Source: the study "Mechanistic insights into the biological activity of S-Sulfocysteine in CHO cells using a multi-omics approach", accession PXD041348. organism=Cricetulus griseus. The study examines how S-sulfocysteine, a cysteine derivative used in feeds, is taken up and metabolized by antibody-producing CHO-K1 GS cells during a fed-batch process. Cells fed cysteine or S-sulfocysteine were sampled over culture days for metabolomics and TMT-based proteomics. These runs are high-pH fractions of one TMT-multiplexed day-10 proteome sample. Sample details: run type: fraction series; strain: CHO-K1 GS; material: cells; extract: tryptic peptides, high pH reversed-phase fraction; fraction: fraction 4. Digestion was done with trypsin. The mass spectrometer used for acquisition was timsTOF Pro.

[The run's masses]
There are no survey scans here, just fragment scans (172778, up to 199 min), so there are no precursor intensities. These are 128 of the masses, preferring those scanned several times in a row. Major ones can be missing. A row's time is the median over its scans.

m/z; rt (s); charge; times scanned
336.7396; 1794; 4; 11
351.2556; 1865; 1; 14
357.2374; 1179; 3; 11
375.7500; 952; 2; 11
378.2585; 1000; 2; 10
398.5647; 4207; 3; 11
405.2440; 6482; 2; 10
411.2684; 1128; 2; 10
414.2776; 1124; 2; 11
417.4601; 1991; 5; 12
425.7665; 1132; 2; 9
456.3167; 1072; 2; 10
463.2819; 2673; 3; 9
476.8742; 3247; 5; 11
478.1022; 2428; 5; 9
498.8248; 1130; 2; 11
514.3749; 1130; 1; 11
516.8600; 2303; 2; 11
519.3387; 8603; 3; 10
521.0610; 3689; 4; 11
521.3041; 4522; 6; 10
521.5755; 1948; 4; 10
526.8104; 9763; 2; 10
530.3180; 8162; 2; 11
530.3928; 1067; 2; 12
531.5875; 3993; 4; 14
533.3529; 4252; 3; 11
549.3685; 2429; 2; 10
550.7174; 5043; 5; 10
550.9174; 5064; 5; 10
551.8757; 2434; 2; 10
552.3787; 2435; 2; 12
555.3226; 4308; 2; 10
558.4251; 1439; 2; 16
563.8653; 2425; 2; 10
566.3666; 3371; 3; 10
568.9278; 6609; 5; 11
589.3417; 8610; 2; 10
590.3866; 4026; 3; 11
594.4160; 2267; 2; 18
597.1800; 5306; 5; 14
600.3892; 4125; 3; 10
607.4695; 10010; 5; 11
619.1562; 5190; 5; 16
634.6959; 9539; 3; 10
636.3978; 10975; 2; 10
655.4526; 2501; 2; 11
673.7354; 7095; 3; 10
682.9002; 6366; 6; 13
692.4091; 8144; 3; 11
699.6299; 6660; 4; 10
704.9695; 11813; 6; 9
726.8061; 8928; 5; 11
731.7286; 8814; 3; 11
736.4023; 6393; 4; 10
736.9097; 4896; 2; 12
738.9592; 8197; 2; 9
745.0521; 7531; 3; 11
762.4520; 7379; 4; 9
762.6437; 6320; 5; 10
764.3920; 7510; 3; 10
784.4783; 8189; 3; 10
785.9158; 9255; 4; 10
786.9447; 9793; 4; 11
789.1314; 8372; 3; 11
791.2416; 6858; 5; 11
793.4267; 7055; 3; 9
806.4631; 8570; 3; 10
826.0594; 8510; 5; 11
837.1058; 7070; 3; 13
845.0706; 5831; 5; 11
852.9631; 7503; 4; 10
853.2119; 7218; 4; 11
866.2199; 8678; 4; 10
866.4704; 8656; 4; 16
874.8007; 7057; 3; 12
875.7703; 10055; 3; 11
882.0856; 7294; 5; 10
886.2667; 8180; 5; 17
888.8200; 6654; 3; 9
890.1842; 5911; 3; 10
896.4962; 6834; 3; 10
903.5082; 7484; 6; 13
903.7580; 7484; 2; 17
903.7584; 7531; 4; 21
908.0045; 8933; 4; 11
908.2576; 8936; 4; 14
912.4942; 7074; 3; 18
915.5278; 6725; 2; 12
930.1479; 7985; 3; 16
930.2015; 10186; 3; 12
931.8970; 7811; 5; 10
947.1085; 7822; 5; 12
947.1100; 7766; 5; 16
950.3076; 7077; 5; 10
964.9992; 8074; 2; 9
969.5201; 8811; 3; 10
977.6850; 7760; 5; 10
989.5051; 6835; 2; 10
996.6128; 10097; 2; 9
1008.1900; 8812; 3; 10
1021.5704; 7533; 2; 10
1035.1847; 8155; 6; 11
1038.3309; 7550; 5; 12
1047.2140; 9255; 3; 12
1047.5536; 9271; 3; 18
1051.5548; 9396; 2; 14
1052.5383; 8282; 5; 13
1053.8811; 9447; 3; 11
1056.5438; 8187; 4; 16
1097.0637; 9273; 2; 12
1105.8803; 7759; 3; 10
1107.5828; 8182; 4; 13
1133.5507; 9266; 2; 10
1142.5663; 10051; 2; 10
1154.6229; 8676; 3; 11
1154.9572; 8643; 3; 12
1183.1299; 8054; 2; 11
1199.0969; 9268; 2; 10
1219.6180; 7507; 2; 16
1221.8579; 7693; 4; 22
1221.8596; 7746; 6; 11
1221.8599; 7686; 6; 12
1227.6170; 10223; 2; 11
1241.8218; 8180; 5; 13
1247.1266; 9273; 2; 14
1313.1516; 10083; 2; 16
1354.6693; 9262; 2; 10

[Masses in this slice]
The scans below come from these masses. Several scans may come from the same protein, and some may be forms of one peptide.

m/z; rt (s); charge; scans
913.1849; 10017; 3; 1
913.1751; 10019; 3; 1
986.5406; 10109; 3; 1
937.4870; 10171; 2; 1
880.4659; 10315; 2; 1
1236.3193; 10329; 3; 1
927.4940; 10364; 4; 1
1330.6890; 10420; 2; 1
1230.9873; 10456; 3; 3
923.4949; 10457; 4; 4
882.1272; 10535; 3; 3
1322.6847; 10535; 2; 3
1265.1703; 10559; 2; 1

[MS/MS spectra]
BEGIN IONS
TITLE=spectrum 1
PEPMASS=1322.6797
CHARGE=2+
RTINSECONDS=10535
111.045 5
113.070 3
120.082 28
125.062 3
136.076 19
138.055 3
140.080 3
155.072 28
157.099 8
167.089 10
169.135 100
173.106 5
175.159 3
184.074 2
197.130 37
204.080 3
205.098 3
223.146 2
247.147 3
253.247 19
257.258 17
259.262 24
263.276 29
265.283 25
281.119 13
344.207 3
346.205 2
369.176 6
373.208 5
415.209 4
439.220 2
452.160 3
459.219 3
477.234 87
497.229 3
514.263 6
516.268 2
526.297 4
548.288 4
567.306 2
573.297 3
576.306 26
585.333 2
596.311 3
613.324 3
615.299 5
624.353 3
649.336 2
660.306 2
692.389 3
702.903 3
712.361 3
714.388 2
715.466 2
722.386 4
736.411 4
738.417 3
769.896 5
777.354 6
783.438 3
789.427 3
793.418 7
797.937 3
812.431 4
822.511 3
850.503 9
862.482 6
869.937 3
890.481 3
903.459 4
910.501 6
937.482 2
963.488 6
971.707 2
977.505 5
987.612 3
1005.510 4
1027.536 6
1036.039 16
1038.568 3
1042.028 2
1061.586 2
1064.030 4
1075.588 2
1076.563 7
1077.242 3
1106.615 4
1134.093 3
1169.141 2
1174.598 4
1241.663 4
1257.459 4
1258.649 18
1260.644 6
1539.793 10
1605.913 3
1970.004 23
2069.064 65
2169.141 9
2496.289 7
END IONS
Peak identities: y4+ (477.234), y5+ (576.306), y7+ (789.427), y8+ (903.459), b2+ (567.306), b5+ (850.503), b7+ (1038.568), b9+ (1258.649), b16+ (1970.004), b17+ (2069.064), y4-H2O+ (459.219), a5+ (822.511), imm F (120.082), imm Y (136.076)
Potential peptides: {"(+304.21)-FDGILGMGYPSISVNNVVPVFD": "80%"}
From: Cathepsin D (Ctsd, G3I4W7), if the peptide is right

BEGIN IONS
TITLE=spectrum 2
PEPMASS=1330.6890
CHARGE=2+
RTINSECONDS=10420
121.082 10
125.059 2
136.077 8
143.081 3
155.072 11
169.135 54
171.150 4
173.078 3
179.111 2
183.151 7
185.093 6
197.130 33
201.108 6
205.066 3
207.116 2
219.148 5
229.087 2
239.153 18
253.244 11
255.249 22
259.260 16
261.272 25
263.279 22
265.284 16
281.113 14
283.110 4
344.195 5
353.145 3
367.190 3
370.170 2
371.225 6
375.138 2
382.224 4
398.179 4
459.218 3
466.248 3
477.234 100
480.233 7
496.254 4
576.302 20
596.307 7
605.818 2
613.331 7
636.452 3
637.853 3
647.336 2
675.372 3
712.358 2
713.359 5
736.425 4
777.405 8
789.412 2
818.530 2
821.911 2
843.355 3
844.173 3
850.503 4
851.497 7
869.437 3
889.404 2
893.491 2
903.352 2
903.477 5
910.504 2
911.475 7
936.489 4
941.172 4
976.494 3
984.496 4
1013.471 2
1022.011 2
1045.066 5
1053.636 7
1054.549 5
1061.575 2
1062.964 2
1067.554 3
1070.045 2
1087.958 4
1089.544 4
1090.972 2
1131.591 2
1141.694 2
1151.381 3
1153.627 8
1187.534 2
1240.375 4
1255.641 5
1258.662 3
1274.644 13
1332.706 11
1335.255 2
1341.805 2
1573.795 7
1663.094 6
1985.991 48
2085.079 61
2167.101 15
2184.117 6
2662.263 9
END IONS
Peak identities: y2+ (281.113), y4+ (477.234), y5+ (576.302), y6+ (675.372), y7+ (789.412), y10+ (1089.544), b5+ (850.503), b7+ (1054.549), b9+ (1274.644), b16+ (1985.991), b17+ (2085.079), b18+ (2184.117), y4-H2O+ (459.218), y9-H2O+ (984.496), b18-NH3+ (2167.101), int. PVF (344.195), imm Y (136.077)
Potential peptides: {"(+304.21)-FDGILGM(+15.99)GYPSISVNNVVPVFD": "85%"}
From: Cathepsin D (Ctsd, G3I4W7)

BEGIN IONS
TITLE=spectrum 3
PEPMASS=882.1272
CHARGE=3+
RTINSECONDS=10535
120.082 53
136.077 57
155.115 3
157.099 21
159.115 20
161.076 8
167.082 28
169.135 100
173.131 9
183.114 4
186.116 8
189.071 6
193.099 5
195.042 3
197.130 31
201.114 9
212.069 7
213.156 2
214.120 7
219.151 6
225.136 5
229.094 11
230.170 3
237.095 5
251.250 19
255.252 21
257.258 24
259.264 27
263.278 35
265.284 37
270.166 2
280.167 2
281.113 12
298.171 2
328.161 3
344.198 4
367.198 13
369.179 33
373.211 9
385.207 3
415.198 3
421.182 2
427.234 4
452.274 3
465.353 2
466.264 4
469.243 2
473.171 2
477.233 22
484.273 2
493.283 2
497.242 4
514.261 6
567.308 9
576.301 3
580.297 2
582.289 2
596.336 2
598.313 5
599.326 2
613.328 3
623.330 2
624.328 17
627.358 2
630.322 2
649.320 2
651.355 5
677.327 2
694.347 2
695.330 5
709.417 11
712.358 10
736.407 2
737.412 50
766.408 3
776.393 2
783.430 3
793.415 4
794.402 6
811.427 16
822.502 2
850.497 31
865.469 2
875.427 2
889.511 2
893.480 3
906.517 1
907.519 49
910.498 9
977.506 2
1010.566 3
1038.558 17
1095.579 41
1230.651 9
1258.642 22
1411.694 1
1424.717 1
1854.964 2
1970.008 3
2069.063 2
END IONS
Compared with scan 2, this peptide measures about 16.00 Da lighter. The peaks in common include that scan's b5+, y2+, y4+ and y5+. Moved by the same mass: scan 2's b7+ to 1038.558, b9+ to 1258.642, b16+ to 1970.008, b17+ to 2069.063.
Peak identities: y2+ (281.113), y4+ (477.233), y5+ (576.301), b2+ (567.308), b3+ (624.328), b4+ (737.412), b5+ (850.497), b6+ (907.519), b7+ (1038.558), b8+ (1095.579), b9+ (1258.642), b16+ (1970.008), b17+ (2069.063), b6-H2O+ (889.511), b11-H2O+ (1424.717), a3+ (596.336), a4+ (709.417), a5+ (822.502), a7+ (1010.566), a9+ (1230.651), int. VNN (328.161), int. PVF (344.198), int. PSIS (385.207), int. PSISV (484.273), imm F (120.082), imm Y (136.077)
Potential peptides: {"(+304.21)-FDGILGMGYPSISVNNVVPVFD": "99%"}
From: Cathepsin D (Ctsd, G3I4W7)

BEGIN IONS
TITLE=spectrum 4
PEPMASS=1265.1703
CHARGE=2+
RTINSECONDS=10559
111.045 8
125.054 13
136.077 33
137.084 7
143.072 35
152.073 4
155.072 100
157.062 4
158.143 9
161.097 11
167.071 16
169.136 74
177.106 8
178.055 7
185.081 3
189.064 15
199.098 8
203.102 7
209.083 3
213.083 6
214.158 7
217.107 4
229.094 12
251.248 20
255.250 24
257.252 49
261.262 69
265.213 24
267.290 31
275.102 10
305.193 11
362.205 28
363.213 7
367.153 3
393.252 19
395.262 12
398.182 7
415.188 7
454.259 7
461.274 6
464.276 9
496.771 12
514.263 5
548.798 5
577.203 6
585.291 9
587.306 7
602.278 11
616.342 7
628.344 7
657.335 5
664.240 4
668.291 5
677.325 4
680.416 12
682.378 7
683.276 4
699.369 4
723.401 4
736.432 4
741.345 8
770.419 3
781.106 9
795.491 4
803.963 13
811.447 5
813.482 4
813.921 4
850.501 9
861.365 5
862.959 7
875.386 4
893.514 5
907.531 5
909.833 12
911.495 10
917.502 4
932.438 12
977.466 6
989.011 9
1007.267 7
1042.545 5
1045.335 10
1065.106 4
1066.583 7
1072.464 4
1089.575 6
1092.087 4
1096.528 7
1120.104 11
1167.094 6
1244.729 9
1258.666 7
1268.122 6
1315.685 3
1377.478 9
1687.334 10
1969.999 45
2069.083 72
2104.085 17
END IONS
Peak identities: y3+ (362.205), y4+ (461.274), b5+ (850.501), b6+ (907.531), b9+ (1258.666), b16+ (1969.999), b17+ (2069.083), imm Y (136.077)
Potential peptides: {"(+304.21)-FDGILGMGYPSISVNNVVPVF": "30%"}
From: Cathepsin D (Ctsd, G3I4W7), if the peptide is right

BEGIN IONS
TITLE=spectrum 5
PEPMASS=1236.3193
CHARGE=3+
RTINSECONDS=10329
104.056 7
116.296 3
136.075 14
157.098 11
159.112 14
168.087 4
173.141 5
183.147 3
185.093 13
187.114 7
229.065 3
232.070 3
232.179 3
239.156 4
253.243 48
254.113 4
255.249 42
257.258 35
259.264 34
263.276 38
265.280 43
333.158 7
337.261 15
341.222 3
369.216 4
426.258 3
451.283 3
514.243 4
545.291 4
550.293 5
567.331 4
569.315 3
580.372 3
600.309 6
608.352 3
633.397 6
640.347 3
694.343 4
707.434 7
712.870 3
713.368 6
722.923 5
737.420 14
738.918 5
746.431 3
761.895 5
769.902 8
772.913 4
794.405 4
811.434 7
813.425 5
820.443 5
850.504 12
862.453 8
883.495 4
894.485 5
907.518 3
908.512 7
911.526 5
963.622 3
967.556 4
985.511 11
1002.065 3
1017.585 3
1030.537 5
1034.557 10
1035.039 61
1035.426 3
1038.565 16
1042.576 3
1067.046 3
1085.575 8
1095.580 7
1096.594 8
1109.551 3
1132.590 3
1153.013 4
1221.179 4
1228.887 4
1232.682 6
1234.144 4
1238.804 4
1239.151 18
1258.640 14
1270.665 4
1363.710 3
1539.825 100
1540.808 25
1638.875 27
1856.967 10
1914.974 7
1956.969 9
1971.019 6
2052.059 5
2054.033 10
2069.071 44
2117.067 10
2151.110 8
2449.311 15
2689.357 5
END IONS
Compared with scan 3, the neutral mass is about 1062.58 Da heavier. Recurring here: that scan's b4+, b5+, b6+, b7+, b8+, b9+ and b17+. Moved by the same mass: scan 3's y4+ to 1539.825 (y10+ here), y5+ to 1638.875 (y11+ here).
Peak identities: y3+ (707.434), y5+ (967.556), y10+ (1539.825), y11+ (1638.875), y19+ (2449.311), b4+ (737.420), b5+ (850.504), b6+ (907.518), b7+ (1038.565), b8+ (1095.580), b9+ (1258.640), b17+ (2069.071), y9-H2O++ (712.870), y9-NH3++ (713.368), y10-NH3++ (761.895), y11-NH3++ (811.434), b17-NH3+ (2052.059), b18-NH3+ (2151.110), imm Y (136.075)
Potential peptides: {"(+304.21)-FDGILGMGYPSISVNNVVPVFDNLM(+15.99)QQK(+304.21)": "90%"}
From: Cathepsin D (Ctsd, G3I4W7)

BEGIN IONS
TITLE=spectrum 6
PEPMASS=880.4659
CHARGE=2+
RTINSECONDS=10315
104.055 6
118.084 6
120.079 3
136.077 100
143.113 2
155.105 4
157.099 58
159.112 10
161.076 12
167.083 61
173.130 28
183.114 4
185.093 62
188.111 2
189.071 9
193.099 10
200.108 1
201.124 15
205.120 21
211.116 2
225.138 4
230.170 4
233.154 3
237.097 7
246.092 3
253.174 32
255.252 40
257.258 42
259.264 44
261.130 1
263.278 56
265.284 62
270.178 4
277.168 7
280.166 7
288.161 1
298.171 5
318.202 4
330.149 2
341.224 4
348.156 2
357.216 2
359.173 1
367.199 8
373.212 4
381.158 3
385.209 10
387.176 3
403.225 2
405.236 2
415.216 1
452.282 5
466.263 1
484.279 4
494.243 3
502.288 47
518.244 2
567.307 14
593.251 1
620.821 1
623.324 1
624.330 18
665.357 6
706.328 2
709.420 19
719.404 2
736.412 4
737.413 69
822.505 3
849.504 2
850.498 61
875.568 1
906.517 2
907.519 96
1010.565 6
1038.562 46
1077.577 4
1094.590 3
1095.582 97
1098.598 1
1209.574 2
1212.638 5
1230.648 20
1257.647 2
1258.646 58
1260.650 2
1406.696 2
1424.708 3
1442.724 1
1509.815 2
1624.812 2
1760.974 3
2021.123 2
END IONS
Relative to scan 3, this peptide measures about 884.44 Da lighter. The peaks in common include scan 3's b2+, b3+, b4+, b5+, b6+, b7+, b8+ and b9+.
Peak identities: y1+ (118.084), y2+ (205.120), y3+ (318.202), y4+ (405.236), y5+ (502.288), y6+ (665.357), b1+ (452.282), b2+ (567.307), b3+ (624.330), b4+ (737.413), b5+ (850.498), b6+ (907.519), b7+ (1038.562), b8+ (1095.582), b9+ (1258.646), b11+ (1442.724), y5-H2O+ (484.279), b4-H2O+ (719.404), b8-H2O+ (1077.577), b11-H2O+ (1424.708), a4+ (709.420), a5+ (822.505), a7+ (1010.565), a9+ (1230.648), int. GM-CO (161.076), int. PS-H2O (167.083), int. SI-CO (173.130), int. SI-H2O (183.114), int. PS (185.093), int. GM (189.071), int. SI (201.124), int. GMG (246.092), int. YPS (348.156), int. LGMG (359.173), int. PSIS (385.209), imm M (104.055), imm F (120.079), imm Y (136.077)
Potential peptides: {"(+304.21)-FDGILGMGYPSISV": "99%"}
From: Cathepsin D (Ctsd, G3I4W7)

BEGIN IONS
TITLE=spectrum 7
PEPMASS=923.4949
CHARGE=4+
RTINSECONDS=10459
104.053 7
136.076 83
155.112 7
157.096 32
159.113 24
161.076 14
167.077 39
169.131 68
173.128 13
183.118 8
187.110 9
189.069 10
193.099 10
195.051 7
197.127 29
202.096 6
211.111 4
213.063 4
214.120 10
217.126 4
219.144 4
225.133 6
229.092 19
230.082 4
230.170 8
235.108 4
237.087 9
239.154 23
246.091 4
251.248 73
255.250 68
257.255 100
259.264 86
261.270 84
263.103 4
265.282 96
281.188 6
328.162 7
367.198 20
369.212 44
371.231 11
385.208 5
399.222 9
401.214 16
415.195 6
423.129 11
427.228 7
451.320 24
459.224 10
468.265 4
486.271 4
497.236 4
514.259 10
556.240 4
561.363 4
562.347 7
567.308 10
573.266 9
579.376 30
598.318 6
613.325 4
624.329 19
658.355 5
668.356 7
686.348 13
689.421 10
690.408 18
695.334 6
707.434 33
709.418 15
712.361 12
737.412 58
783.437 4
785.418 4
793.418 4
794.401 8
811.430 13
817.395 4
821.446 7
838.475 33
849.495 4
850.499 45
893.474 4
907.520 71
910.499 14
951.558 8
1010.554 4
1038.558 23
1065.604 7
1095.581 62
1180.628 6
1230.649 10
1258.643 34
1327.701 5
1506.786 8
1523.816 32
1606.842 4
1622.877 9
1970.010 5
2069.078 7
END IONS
Relative to scan 5, this peptide measures about 15.99 Da lighter. Recurring here: that scan's b4+, b5+, b6+, b7+, b8+, b9+, b17+ and y3+. Moved by the same mass: that scan's y5+ to 951.558, y10+ to 1523.816, y11+ to 1622.877.
Peak identities: y1+ (451.320), y2+ (579.376), y3+ (707.434), y4+ (838.475), y5+ (951.558), y6+ (1065.604), y7+ (1180.628), y8+ (1327.701), y10+ (1523.816), y11+ (1622.877), b2+ (567.308), b3+ (624.329), b4+ (737.412), b5+ (850.499), b6+ (907.520), b7+ (1038.558), b8+ (1095.581), b9+ (1258.643), b16+ (1970.010), b17+ (2069.078), y2-H2O+ (561.363), y2-NH3+ (562.347), y3-H2O+ (689.421), y3-NH3+ (690.408), y4-NH3+ (821.446), y10-NH3+ (1506.786), a4+ (709.418), a9+ (1230.649), int. GMG (246.091), int. VNN (328.162), int. PSIS (385.208), int. DGIL (399.222), int. SVNN (415.195), int. VNNV (427.228), int. PVFD (459.224), int. PVFDN (573.266), int. PSISVN (598.318), int. PVFDNL (686.348), imm M (104.053), imm Y (136.076)
Potential peptides: {"(+304.21)-FDGILGMGYPSISVNNVVPVFDNLMQQK(+304.21)": "99%"}
From: Cathepsin D (Ctsd, G3I4W7)

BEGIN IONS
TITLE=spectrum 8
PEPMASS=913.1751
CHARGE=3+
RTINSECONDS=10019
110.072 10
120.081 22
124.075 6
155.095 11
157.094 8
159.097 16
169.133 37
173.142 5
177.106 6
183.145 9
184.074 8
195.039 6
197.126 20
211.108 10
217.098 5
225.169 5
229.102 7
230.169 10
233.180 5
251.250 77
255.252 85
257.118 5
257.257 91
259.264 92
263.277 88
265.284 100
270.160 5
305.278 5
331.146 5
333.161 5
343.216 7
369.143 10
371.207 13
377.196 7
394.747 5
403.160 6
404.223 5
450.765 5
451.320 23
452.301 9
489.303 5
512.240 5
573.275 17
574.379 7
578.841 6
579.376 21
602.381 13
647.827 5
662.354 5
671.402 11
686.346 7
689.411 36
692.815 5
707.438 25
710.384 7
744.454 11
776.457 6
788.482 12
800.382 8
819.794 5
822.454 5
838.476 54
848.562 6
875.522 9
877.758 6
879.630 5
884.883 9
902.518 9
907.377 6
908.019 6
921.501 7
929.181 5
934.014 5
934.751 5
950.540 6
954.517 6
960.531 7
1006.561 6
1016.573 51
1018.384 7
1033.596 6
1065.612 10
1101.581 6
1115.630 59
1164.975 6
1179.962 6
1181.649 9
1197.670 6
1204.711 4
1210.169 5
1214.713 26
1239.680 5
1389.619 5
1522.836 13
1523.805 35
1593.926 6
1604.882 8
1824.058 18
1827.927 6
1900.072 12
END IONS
Relative to scan 7, this peptide measures about 953.45 Da lighter. Shared peaks include that scan's y1+, y2+, y3+, y4+, y6+ and y10+. Moved by the same mass: scan 7's b16+ to 1016.573 (b7+ here), b17+ to 1115.630 (b8+ here).
Peak identities: y1+ (451.320), y2+ (579.376), y3+ (707.438), y4+ (838.476), y6+ (1065.612), y10+ (1523.805), b2+ (489.303), b3+ (602.381), b4+ (689.411), b5+ (788.482), b6+ (902.518), b7+ (1016.573), b8+ (1115.630), b9+ (1214.713), b15+ (1900.072), y11-H2O+ (1604.882), b4-H2O+ (671.402), b9-NH3+ (1197.670), a3+ (574.379), int. PVFDNL (686.346), imm F (120.081)
Potential peptides: {"(+304.21)-PSISVNNVVPVFDNLMQQK(+304.21)": "99%"}
From: Cathepsin D (Ctsd, G3I4W7)

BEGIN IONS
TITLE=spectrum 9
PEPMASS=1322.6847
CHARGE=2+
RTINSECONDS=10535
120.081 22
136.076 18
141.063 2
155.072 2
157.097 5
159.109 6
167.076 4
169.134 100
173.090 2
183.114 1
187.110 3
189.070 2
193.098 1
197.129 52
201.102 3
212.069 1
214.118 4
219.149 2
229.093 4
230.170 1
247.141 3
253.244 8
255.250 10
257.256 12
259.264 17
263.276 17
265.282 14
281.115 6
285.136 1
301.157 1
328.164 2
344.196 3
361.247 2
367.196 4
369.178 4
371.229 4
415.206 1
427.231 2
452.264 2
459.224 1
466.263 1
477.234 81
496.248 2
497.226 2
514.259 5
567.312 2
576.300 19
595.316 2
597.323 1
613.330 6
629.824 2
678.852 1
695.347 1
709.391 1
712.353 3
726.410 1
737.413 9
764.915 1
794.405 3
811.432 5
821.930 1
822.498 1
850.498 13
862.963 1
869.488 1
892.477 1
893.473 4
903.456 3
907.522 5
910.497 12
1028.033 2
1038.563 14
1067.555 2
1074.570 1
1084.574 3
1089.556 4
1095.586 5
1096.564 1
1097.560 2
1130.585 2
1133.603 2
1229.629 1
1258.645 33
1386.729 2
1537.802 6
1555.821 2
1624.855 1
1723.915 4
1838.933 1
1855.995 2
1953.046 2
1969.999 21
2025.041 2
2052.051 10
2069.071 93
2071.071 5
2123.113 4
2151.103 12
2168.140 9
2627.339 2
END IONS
Same neutral mass as scan 3, at another charge and at about the same time. Shared peaks include that scan's b7+, b8+, b9+, b16+, b17+, y2+, y4+ and y5+.
Peak identities: y2+ (281.115), y4+ (477.234), y5+ (576.300), y8+ (903.456), y10+ (1089.556), y13+ (1386.729), b2+ (567.312), b4+ (737.413), b5+ (850.498), b6+ (907.522), b7+ (1038.563), b8+ (1095.586), b9+ (1258.645), b12+ (1555.821), b16+ (1969.999), b17+ (2069.071), b18+ (2168.140), y4-H2O+ (459.224), b12-H2O+ (1537.802), b13-H2O+ (1624.855), b14-H2O+ (1723.915), b15-NH3+ (1838.933), b17-NH3+ (2052.051), b18-NH3+ (2151.103), int. VP-CO (169.134), int. GM (189.070), int. VP (197.129), int. VN (214.118), int. NN (229.093), int. VNN (328.164), int. PVF (344.196), int. VNNV (427.231), imm F (120.081), imm Y (136.076)
Potential peptides: {"(+304.21)-FDGILGMGYPSISVNNVVPVFD": "99%"}
From: Cathepsin D (Ctsd, G3I4W7)

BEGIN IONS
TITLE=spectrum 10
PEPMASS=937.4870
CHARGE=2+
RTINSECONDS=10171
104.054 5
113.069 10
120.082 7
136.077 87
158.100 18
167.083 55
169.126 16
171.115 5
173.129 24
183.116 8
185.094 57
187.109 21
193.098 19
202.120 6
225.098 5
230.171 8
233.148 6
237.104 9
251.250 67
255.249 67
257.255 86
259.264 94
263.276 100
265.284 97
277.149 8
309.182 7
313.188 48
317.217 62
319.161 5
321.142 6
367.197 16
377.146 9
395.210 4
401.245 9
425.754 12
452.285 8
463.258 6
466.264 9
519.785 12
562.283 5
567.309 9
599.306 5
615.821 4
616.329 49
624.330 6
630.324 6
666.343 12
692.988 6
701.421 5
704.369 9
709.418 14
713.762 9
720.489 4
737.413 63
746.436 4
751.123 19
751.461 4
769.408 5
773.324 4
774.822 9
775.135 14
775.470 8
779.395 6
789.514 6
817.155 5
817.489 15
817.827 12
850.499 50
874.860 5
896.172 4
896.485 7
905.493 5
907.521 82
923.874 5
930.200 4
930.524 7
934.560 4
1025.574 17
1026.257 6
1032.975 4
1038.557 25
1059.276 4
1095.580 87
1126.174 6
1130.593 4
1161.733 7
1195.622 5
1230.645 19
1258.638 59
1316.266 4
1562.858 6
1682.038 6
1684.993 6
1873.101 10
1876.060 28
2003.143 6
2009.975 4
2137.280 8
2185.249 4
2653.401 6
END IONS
Relative to scan 6, this peptide measures about 114.04 Da heavier. The peaks in common include that scan's b2+, b3+, b4+, b5+, b6+, b7+, b8+ and b9+. Shifted by that mass: scan 6's y2+ to 319.161 (y3+ here), y5+ to 616.329 (y6+ here), y6+ to 779.395 (y7+ here).
Peak identities: y3+ (319.161), y6+ (616.329), y7+ (779.395), b1+ (452.285), b2+ (567.309), b3+ (624.330), b4+ (737.413), b5+ (850.499), b6+ (907.521), b7+ (1038.557), b8+ (1095.580), b9+ (1258.638), y6-NH3+ (599.306), a4+ (709.418), a9+ (1230.645), imm M (104.054), imm F (120.082), imm Y (136.077)
Potential peptides: {"(+304.21)-FDGILGMGYPSISVN": "99%"}
From: Cathepsin D (Ctsd, G3I4W7)

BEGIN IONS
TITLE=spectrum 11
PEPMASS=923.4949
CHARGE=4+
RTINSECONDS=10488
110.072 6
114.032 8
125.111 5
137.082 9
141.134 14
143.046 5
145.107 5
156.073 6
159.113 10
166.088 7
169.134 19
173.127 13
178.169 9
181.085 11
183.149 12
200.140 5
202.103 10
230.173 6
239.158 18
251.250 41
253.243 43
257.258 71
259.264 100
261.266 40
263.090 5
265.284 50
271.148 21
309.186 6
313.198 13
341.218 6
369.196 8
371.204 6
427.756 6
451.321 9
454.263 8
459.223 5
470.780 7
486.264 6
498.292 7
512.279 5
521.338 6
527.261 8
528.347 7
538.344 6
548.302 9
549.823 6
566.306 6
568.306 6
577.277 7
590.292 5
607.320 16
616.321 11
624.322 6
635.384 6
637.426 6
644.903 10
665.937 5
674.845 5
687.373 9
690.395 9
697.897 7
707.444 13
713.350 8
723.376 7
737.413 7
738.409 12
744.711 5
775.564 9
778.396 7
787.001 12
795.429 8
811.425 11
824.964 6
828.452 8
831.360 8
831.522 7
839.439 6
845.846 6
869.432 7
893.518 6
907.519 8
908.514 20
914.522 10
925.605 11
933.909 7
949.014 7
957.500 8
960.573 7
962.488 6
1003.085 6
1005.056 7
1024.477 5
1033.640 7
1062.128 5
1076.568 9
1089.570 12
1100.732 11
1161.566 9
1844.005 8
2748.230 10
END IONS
Same precursor as scan 7 and at about the same time. The peaks in common include scan 7's b3+, b4+, b6+, y1+ and y3+.
Peak identities: y1+ (451.321), y3+ (707.444), b3+ (624.322), b4+ (737.413), b6+ (907.519)
Potential peptides: {"(+304.21)-FDGILGMGYPSISVNNVVPVFDNLMQQK(+304.21)": "60%"}
From: Cathepsin D (Ctsd, G3I4W7), if the peptide is right

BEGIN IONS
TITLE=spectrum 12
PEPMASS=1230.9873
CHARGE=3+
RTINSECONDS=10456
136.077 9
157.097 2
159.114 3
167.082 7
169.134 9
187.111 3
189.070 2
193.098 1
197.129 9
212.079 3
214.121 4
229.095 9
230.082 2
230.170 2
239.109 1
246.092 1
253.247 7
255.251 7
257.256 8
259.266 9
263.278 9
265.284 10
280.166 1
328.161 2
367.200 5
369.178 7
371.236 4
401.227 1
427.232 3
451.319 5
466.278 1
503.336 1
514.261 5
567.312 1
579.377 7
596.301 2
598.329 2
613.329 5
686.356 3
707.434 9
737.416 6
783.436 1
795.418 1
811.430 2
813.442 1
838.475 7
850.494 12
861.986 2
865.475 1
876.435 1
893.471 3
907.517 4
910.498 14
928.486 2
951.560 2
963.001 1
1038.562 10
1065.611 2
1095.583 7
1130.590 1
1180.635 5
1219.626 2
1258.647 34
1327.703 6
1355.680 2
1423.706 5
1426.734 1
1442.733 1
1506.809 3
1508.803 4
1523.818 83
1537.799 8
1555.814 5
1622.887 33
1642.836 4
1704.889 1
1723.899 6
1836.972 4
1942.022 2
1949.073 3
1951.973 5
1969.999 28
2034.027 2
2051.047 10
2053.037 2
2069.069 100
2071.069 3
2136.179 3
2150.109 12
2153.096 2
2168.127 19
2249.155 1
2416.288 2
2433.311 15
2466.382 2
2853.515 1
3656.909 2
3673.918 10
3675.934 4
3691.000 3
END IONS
The same neutral mass as scan 7, in a different charge state and at about the same time. Recurring here: that scan's y3+, y4+, y5+, y6+, y7+, y8+, y10+ and y11+.
Peak identities: y1+ (451.319), y2+ (579.377), y3+ (707.434), y4+ (838.475), y5+ (951.560), y6+ (1065.611), y7+ (1180.635), y8+ (1327.703), y10+ (1523.818), y11+ (1622.887), y19+ (2433.311), b2+ (567.312), b4+ (737.416), b5+ (850.494), b6+ (907.517), b7+ (1038.562), b8+ (1095.583), b9+ (1258.647), b10+ (1355.680), b11+ (1442.733), b12+ (1555.814), b13+ (1642.836), b16+ (1969.999), b17+ (2069.069), b18+ (2168.127), b24+ (2853.515), y10-NH3+ (1506.809), y19-NH3+ (2416.288), b12-H2O+ (1537.799), b14-H2O+ (1723.899), b16-H2O+ (1951.973), b17-H2O+ (2051.047), b18-H2O+ (2150.109), int. VP-CO (169.134), int. GM (189.070), int. VP (197.129), int. NN (229.095), int. GMG (246.092), int. VNN (328.161), int. VNNV (427.232), imm Y (136.077)
Potential peptides: {"(+304.21)-FDGILGMGYPSISVNNVVPVFDNLMQQK(+304.21)": "99%"}
From: Cathepsin D (Ctsd, G3I4W7)

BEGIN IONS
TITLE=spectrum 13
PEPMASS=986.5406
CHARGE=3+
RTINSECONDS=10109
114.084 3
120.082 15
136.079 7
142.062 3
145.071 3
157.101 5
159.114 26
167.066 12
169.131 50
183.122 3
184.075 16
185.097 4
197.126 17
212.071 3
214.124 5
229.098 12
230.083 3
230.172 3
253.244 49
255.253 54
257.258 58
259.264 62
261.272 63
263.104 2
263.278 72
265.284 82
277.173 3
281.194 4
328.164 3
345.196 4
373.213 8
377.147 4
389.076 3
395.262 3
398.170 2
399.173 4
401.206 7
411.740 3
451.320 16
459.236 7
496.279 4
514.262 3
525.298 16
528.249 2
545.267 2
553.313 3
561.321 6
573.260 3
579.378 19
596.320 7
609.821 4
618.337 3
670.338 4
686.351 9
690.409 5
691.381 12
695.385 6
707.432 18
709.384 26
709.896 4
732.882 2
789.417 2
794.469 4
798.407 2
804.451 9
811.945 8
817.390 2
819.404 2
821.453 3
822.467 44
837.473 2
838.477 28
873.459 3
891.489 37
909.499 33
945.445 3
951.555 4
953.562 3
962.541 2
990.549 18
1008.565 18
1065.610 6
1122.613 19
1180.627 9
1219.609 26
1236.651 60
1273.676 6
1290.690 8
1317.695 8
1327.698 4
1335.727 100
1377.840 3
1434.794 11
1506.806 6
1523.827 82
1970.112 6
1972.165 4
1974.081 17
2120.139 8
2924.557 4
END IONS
Compared with scan 8, the neutral mass is about 220.10 Da heavier. Shared peaks include scan 8's y1+, y2+, y3+, y4+, y6+ and y10+. Moved by the same mass: that scan's b2+ to 709.384 (b4+ here), b3+ to 822.467 (b5+ here), b4+ to 909.499 (b6+ here), b5+ to 1008.565 (b7+ here), b6+ to 1122.613 (b8+ here).
Peak identities: y1+ (451.320), y2+ (579.378), y3+ (707.432), y4+ (838.477), y5+ (951.555), y6+ (1065.610), y7+ (1180.627), y8+ (1327.698), y10+ (1523.827), y11++ (811.945), b2+ (525.298), b4+ (709.384), b5+ (822.467), b6+ (909.499), b7+ (1008.565), b8+ (1122.613), b9+ (1236.651), b10+ (1335.727), b11+ (1434.794), b17+ (2120.139), y3-NH3+ (690.409), y4-NH3+ (821.453), y10-NH3+ (1506.806), b4-H2O+ (691.381), b5-H2O+ (804.451), b6-H2O+ (891.489), b7-H2O+ (990.549), b9-NH3+ (1219.609), b10-H2O+ (1317.695), a5+ (794.469), int. FD (263.104), int. VNN (328.164), int. FDN (377.147), int. VVPV (395.262), int. PVFDNL (686.351), imm F (120.082)
Potential peptides: {"(+304.21)-GYPSISVNNVVPVFDNLMQQK(+304.21)": "99%"}
From: Cathepsin D (Ctsd, G3I4W7)

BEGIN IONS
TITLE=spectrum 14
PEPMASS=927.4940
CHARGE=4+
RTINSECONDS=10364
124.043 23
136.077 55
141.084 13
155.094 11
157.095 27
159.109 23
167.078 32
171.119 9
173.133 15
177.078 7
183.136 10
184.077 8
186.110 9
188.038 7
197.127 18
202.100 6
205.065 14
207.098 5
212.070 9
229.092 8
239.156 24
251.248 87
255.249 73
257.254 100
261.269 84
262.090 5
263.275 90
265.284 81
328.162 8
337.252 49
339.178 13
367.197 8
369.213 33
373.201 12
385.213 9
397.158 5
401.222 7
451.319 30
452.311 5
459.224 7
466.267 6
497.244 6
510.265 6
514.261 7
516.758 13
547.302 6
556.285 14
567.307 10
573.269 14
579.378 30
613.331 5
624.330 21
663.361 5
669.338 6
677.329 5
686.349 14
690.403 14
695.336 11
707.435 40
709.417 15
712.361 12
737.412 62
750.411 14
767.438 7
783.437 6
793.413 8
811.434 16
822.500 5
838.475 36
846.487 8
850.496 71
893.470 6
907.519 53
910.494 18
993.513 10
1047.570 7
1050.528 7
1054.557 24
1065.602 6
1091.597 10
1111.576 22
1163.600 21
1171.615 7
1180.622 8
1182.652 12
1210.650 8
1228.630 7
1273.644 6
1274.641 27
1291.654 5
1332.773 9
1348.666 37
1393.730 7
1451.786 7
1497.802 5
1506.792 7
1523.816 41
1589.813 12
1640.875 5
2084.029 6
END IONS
Same neutral mass as scan 5, at another charge. A modification may sit on another residue here, which would move the fragments between the two sites. Shared peaks include that scan's b4+, b5+, b6+ and y3+.
Peak identities: y1+ (451.319), y2+ (579.378), y3+ (707.435), y4+ (838.475), y6+ (1065.602), y7+ (1180.622), y10+ (1523.816), b2+ (567.307), b3+ (624.330), b4+ (737.412), b5+ (850.496), b6+ (907.519), b7+ (1054.557), b8+ (1111.576), b9+ (1274.641), y3-NH3+ (690.403), y7-NH3+ (1163.600), y10-NH3+ (1506.792), b8-CH4SO+ (1047.570), a4+ (709.417), a5+ (822.500), int. VNN (328.162), int. PVFD (459.224), int. PVFDN (573.269), int. PVFDNL (686.349), imm Y (136.077)
Potential peptides: {"(+304.21)-FDGILGM(+15.99)GYPSISVNNVVPVFDNLMQQK(+304.21)": "99%"}
From: Cathepsin D (Ctsd, G3I4W7)

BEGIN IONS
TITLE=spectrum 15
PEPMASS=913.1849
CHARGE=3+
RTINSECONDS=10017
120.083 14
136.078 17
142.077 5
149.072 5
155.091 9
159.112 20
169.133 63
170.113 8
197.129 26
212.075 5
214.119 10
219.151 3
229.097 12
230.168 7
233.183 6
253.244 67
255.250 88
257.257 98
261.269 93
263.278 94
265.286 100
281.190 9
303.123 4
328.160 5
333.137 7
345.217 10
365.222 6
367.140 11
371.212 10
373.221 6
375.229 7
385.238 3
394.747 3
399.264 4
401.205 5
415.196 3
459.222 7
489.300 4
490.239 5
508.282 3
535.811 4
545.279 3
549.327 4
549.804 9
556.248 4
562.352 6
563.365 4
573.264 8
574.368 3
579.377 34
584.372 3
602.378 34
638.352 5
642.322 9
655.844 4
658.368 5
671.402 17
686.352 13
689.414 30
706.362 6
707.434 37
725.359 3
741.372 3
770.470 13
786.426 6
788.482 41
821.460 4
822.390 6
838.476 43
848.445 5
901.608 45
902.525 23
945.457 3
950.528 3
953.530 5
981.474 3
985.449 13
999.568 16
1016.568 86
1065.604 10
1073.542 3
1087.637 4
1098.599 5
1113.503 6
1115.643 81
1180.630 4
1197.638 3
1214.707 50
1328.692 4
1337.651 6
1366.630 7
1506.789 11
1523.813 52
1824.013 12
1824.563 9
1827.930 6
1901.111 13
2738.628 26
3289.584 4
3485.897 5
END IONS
Same precursor as scan 8 and at about the same time. Shared peaks include scan 8's b7+, b8+, b9+, y2+, y3+, y4+, y6+ and y10+.
Peak identities: y2+ (579.377), y3+ (707.434), y4+ (838.476), y6+ (1065.604), y7+ (1180.630), y10+ (1523.813), b2+ (489.300), b3+ (602.378), b4+ (689.414), b5+ (788.482), b6+ (902.525), b7+ (1016.568), b8+ (1115.643), b9+ (1214.707), y2-NH3+ (562.352), y8-NH3++ (655.844), y10-NH3+ (1506.789), b3-H2O+ (584.372), b4-H2O+ (671.402), b5-H2O+ (770.470), a8+ (1087.637), int. VNN (328.160), int. SVNN (415.196), int. PVFD (459.222), int. PVFDN (573.264), int. PVFDNL (686.352), imm F (120.083)
Potential peptides: {"(+304.21)-PSISVNNVVPVFDNLMQQK(+304.21)": "90%"}
From: Cathepsin D (Ctsd, G3I4W7)

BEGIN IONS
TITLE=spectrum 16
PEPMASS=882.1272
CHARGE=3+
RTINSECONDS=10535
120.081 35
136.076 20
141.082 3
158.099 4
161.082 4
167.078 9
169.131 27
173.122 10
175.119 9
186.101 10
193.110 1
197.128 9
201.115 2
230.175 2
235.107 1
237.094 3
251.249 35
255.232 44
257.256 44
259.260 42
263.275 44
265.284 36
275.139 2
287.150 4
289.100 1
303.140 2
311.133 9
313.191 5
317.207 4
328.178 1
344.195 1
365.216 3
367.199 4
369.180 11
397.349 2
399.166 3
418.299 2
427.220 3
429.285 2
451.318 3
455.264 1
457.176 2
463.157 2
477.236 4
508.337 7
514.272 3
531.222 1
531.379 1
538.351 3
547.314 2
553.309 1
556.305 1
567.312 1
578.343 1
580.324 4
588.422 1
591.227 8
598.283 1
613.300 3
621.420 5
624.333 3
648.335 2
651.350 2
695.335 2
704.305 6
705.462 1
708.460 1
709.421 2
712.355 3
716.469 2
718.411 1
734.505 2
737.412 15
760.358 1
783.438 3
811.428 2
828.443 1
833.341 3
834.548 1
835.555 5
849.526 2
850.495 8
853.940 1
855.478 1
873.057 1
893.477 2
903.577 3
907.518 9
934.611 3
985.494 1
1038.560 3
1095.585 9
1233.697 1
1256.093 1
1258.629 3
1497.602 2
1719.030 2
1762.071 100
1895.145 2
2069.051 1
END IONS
Same precursor as scan 3 and at about the same time. Shared peaks include scan 3's b4+, b5+, b6+, b7+, b8+, b9+, b17+ and y4+.
Peak identities: y4+ (477.236), b2+ (567.312), b3+ (624.333), b4+ (737.412), b5+ (850.495), b6+ (907.518), b7+ (1038.560), b8+ (1095.585), b9+ (1258.629), b17+ (2069.051), y9-NH3+ (985.494), a4+ (709.421), imm F (120.081), imm Y (136.076)
Potential peptides: {"(+304.21)-FDGILGMGYPSISVNNVVPVFD": "85%"}
From: Cathepsin D (Ctsd, G3I4W7)

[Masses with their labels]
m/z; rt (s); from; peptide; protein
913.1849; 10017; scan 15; (+304.21)-PSISVNNVVPVFDNLMQQK(+304.21); Ctsd
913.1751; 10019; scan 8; (+304.21)-PSISVNNVVPVFDNLMQQK(+304.21); Ctsd
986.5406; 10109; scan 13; (+304.21)-GYPSISVNNVVPVFDNLMQQK(+304.21); Ctsd
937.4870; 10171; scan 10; (+304.21)-FDGILGMGYPSISVN; Ctsd
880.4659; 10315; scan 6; (+304.21)-FDGILGMGYPSISV; Ctsd
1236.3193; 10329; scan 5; (+304.21)-FDGILGMGYPSISVNNVVPVFDNLM(+15.99)QQK(+304.21); Ctsd
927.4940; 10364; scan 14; (+304.21)-FDGILGM(+15.99)GYPSISVNNVVPVFDNLMQQK(+304.21); Ctsd
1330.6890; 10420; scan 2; (+304.21)-FDGILGM(+15.99)GYPSISVNNVVPVFD; Ctsd
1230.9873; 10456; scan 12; (+304.21)-FDGILGMGYPSISVNNVVPVFDNLMQQK(+304.21); Ctsd
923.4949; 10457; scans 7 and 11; (+304.21)-FDGILGMGYPSISVNNVVPVFDNLMQQK(+304.21); Ctsd
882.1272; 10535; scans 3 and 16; (+304.21)-FDGILGMGYPSISVNNVVPVFD; Ctsd
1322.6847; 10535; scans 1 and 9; (+304.21)-FDGILGMGYPSISVNNVVPVFD; Ctsd
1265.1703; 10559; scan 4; (+304.21)-FDGILGMGYPSISVNNVVPVF (only a guess); Ctsd, if the peptide is right

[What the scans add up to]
- Scans 2, 3, 5, 6, 7, 8, 9, 10, 12, 13, 14, 15 and 16: 6 peptides of Cathepsin D (Ctsd, G3I4W7). These scans cover residues 191-218 of its 408 residues. Scans 1, 4 and 11 may belong here too.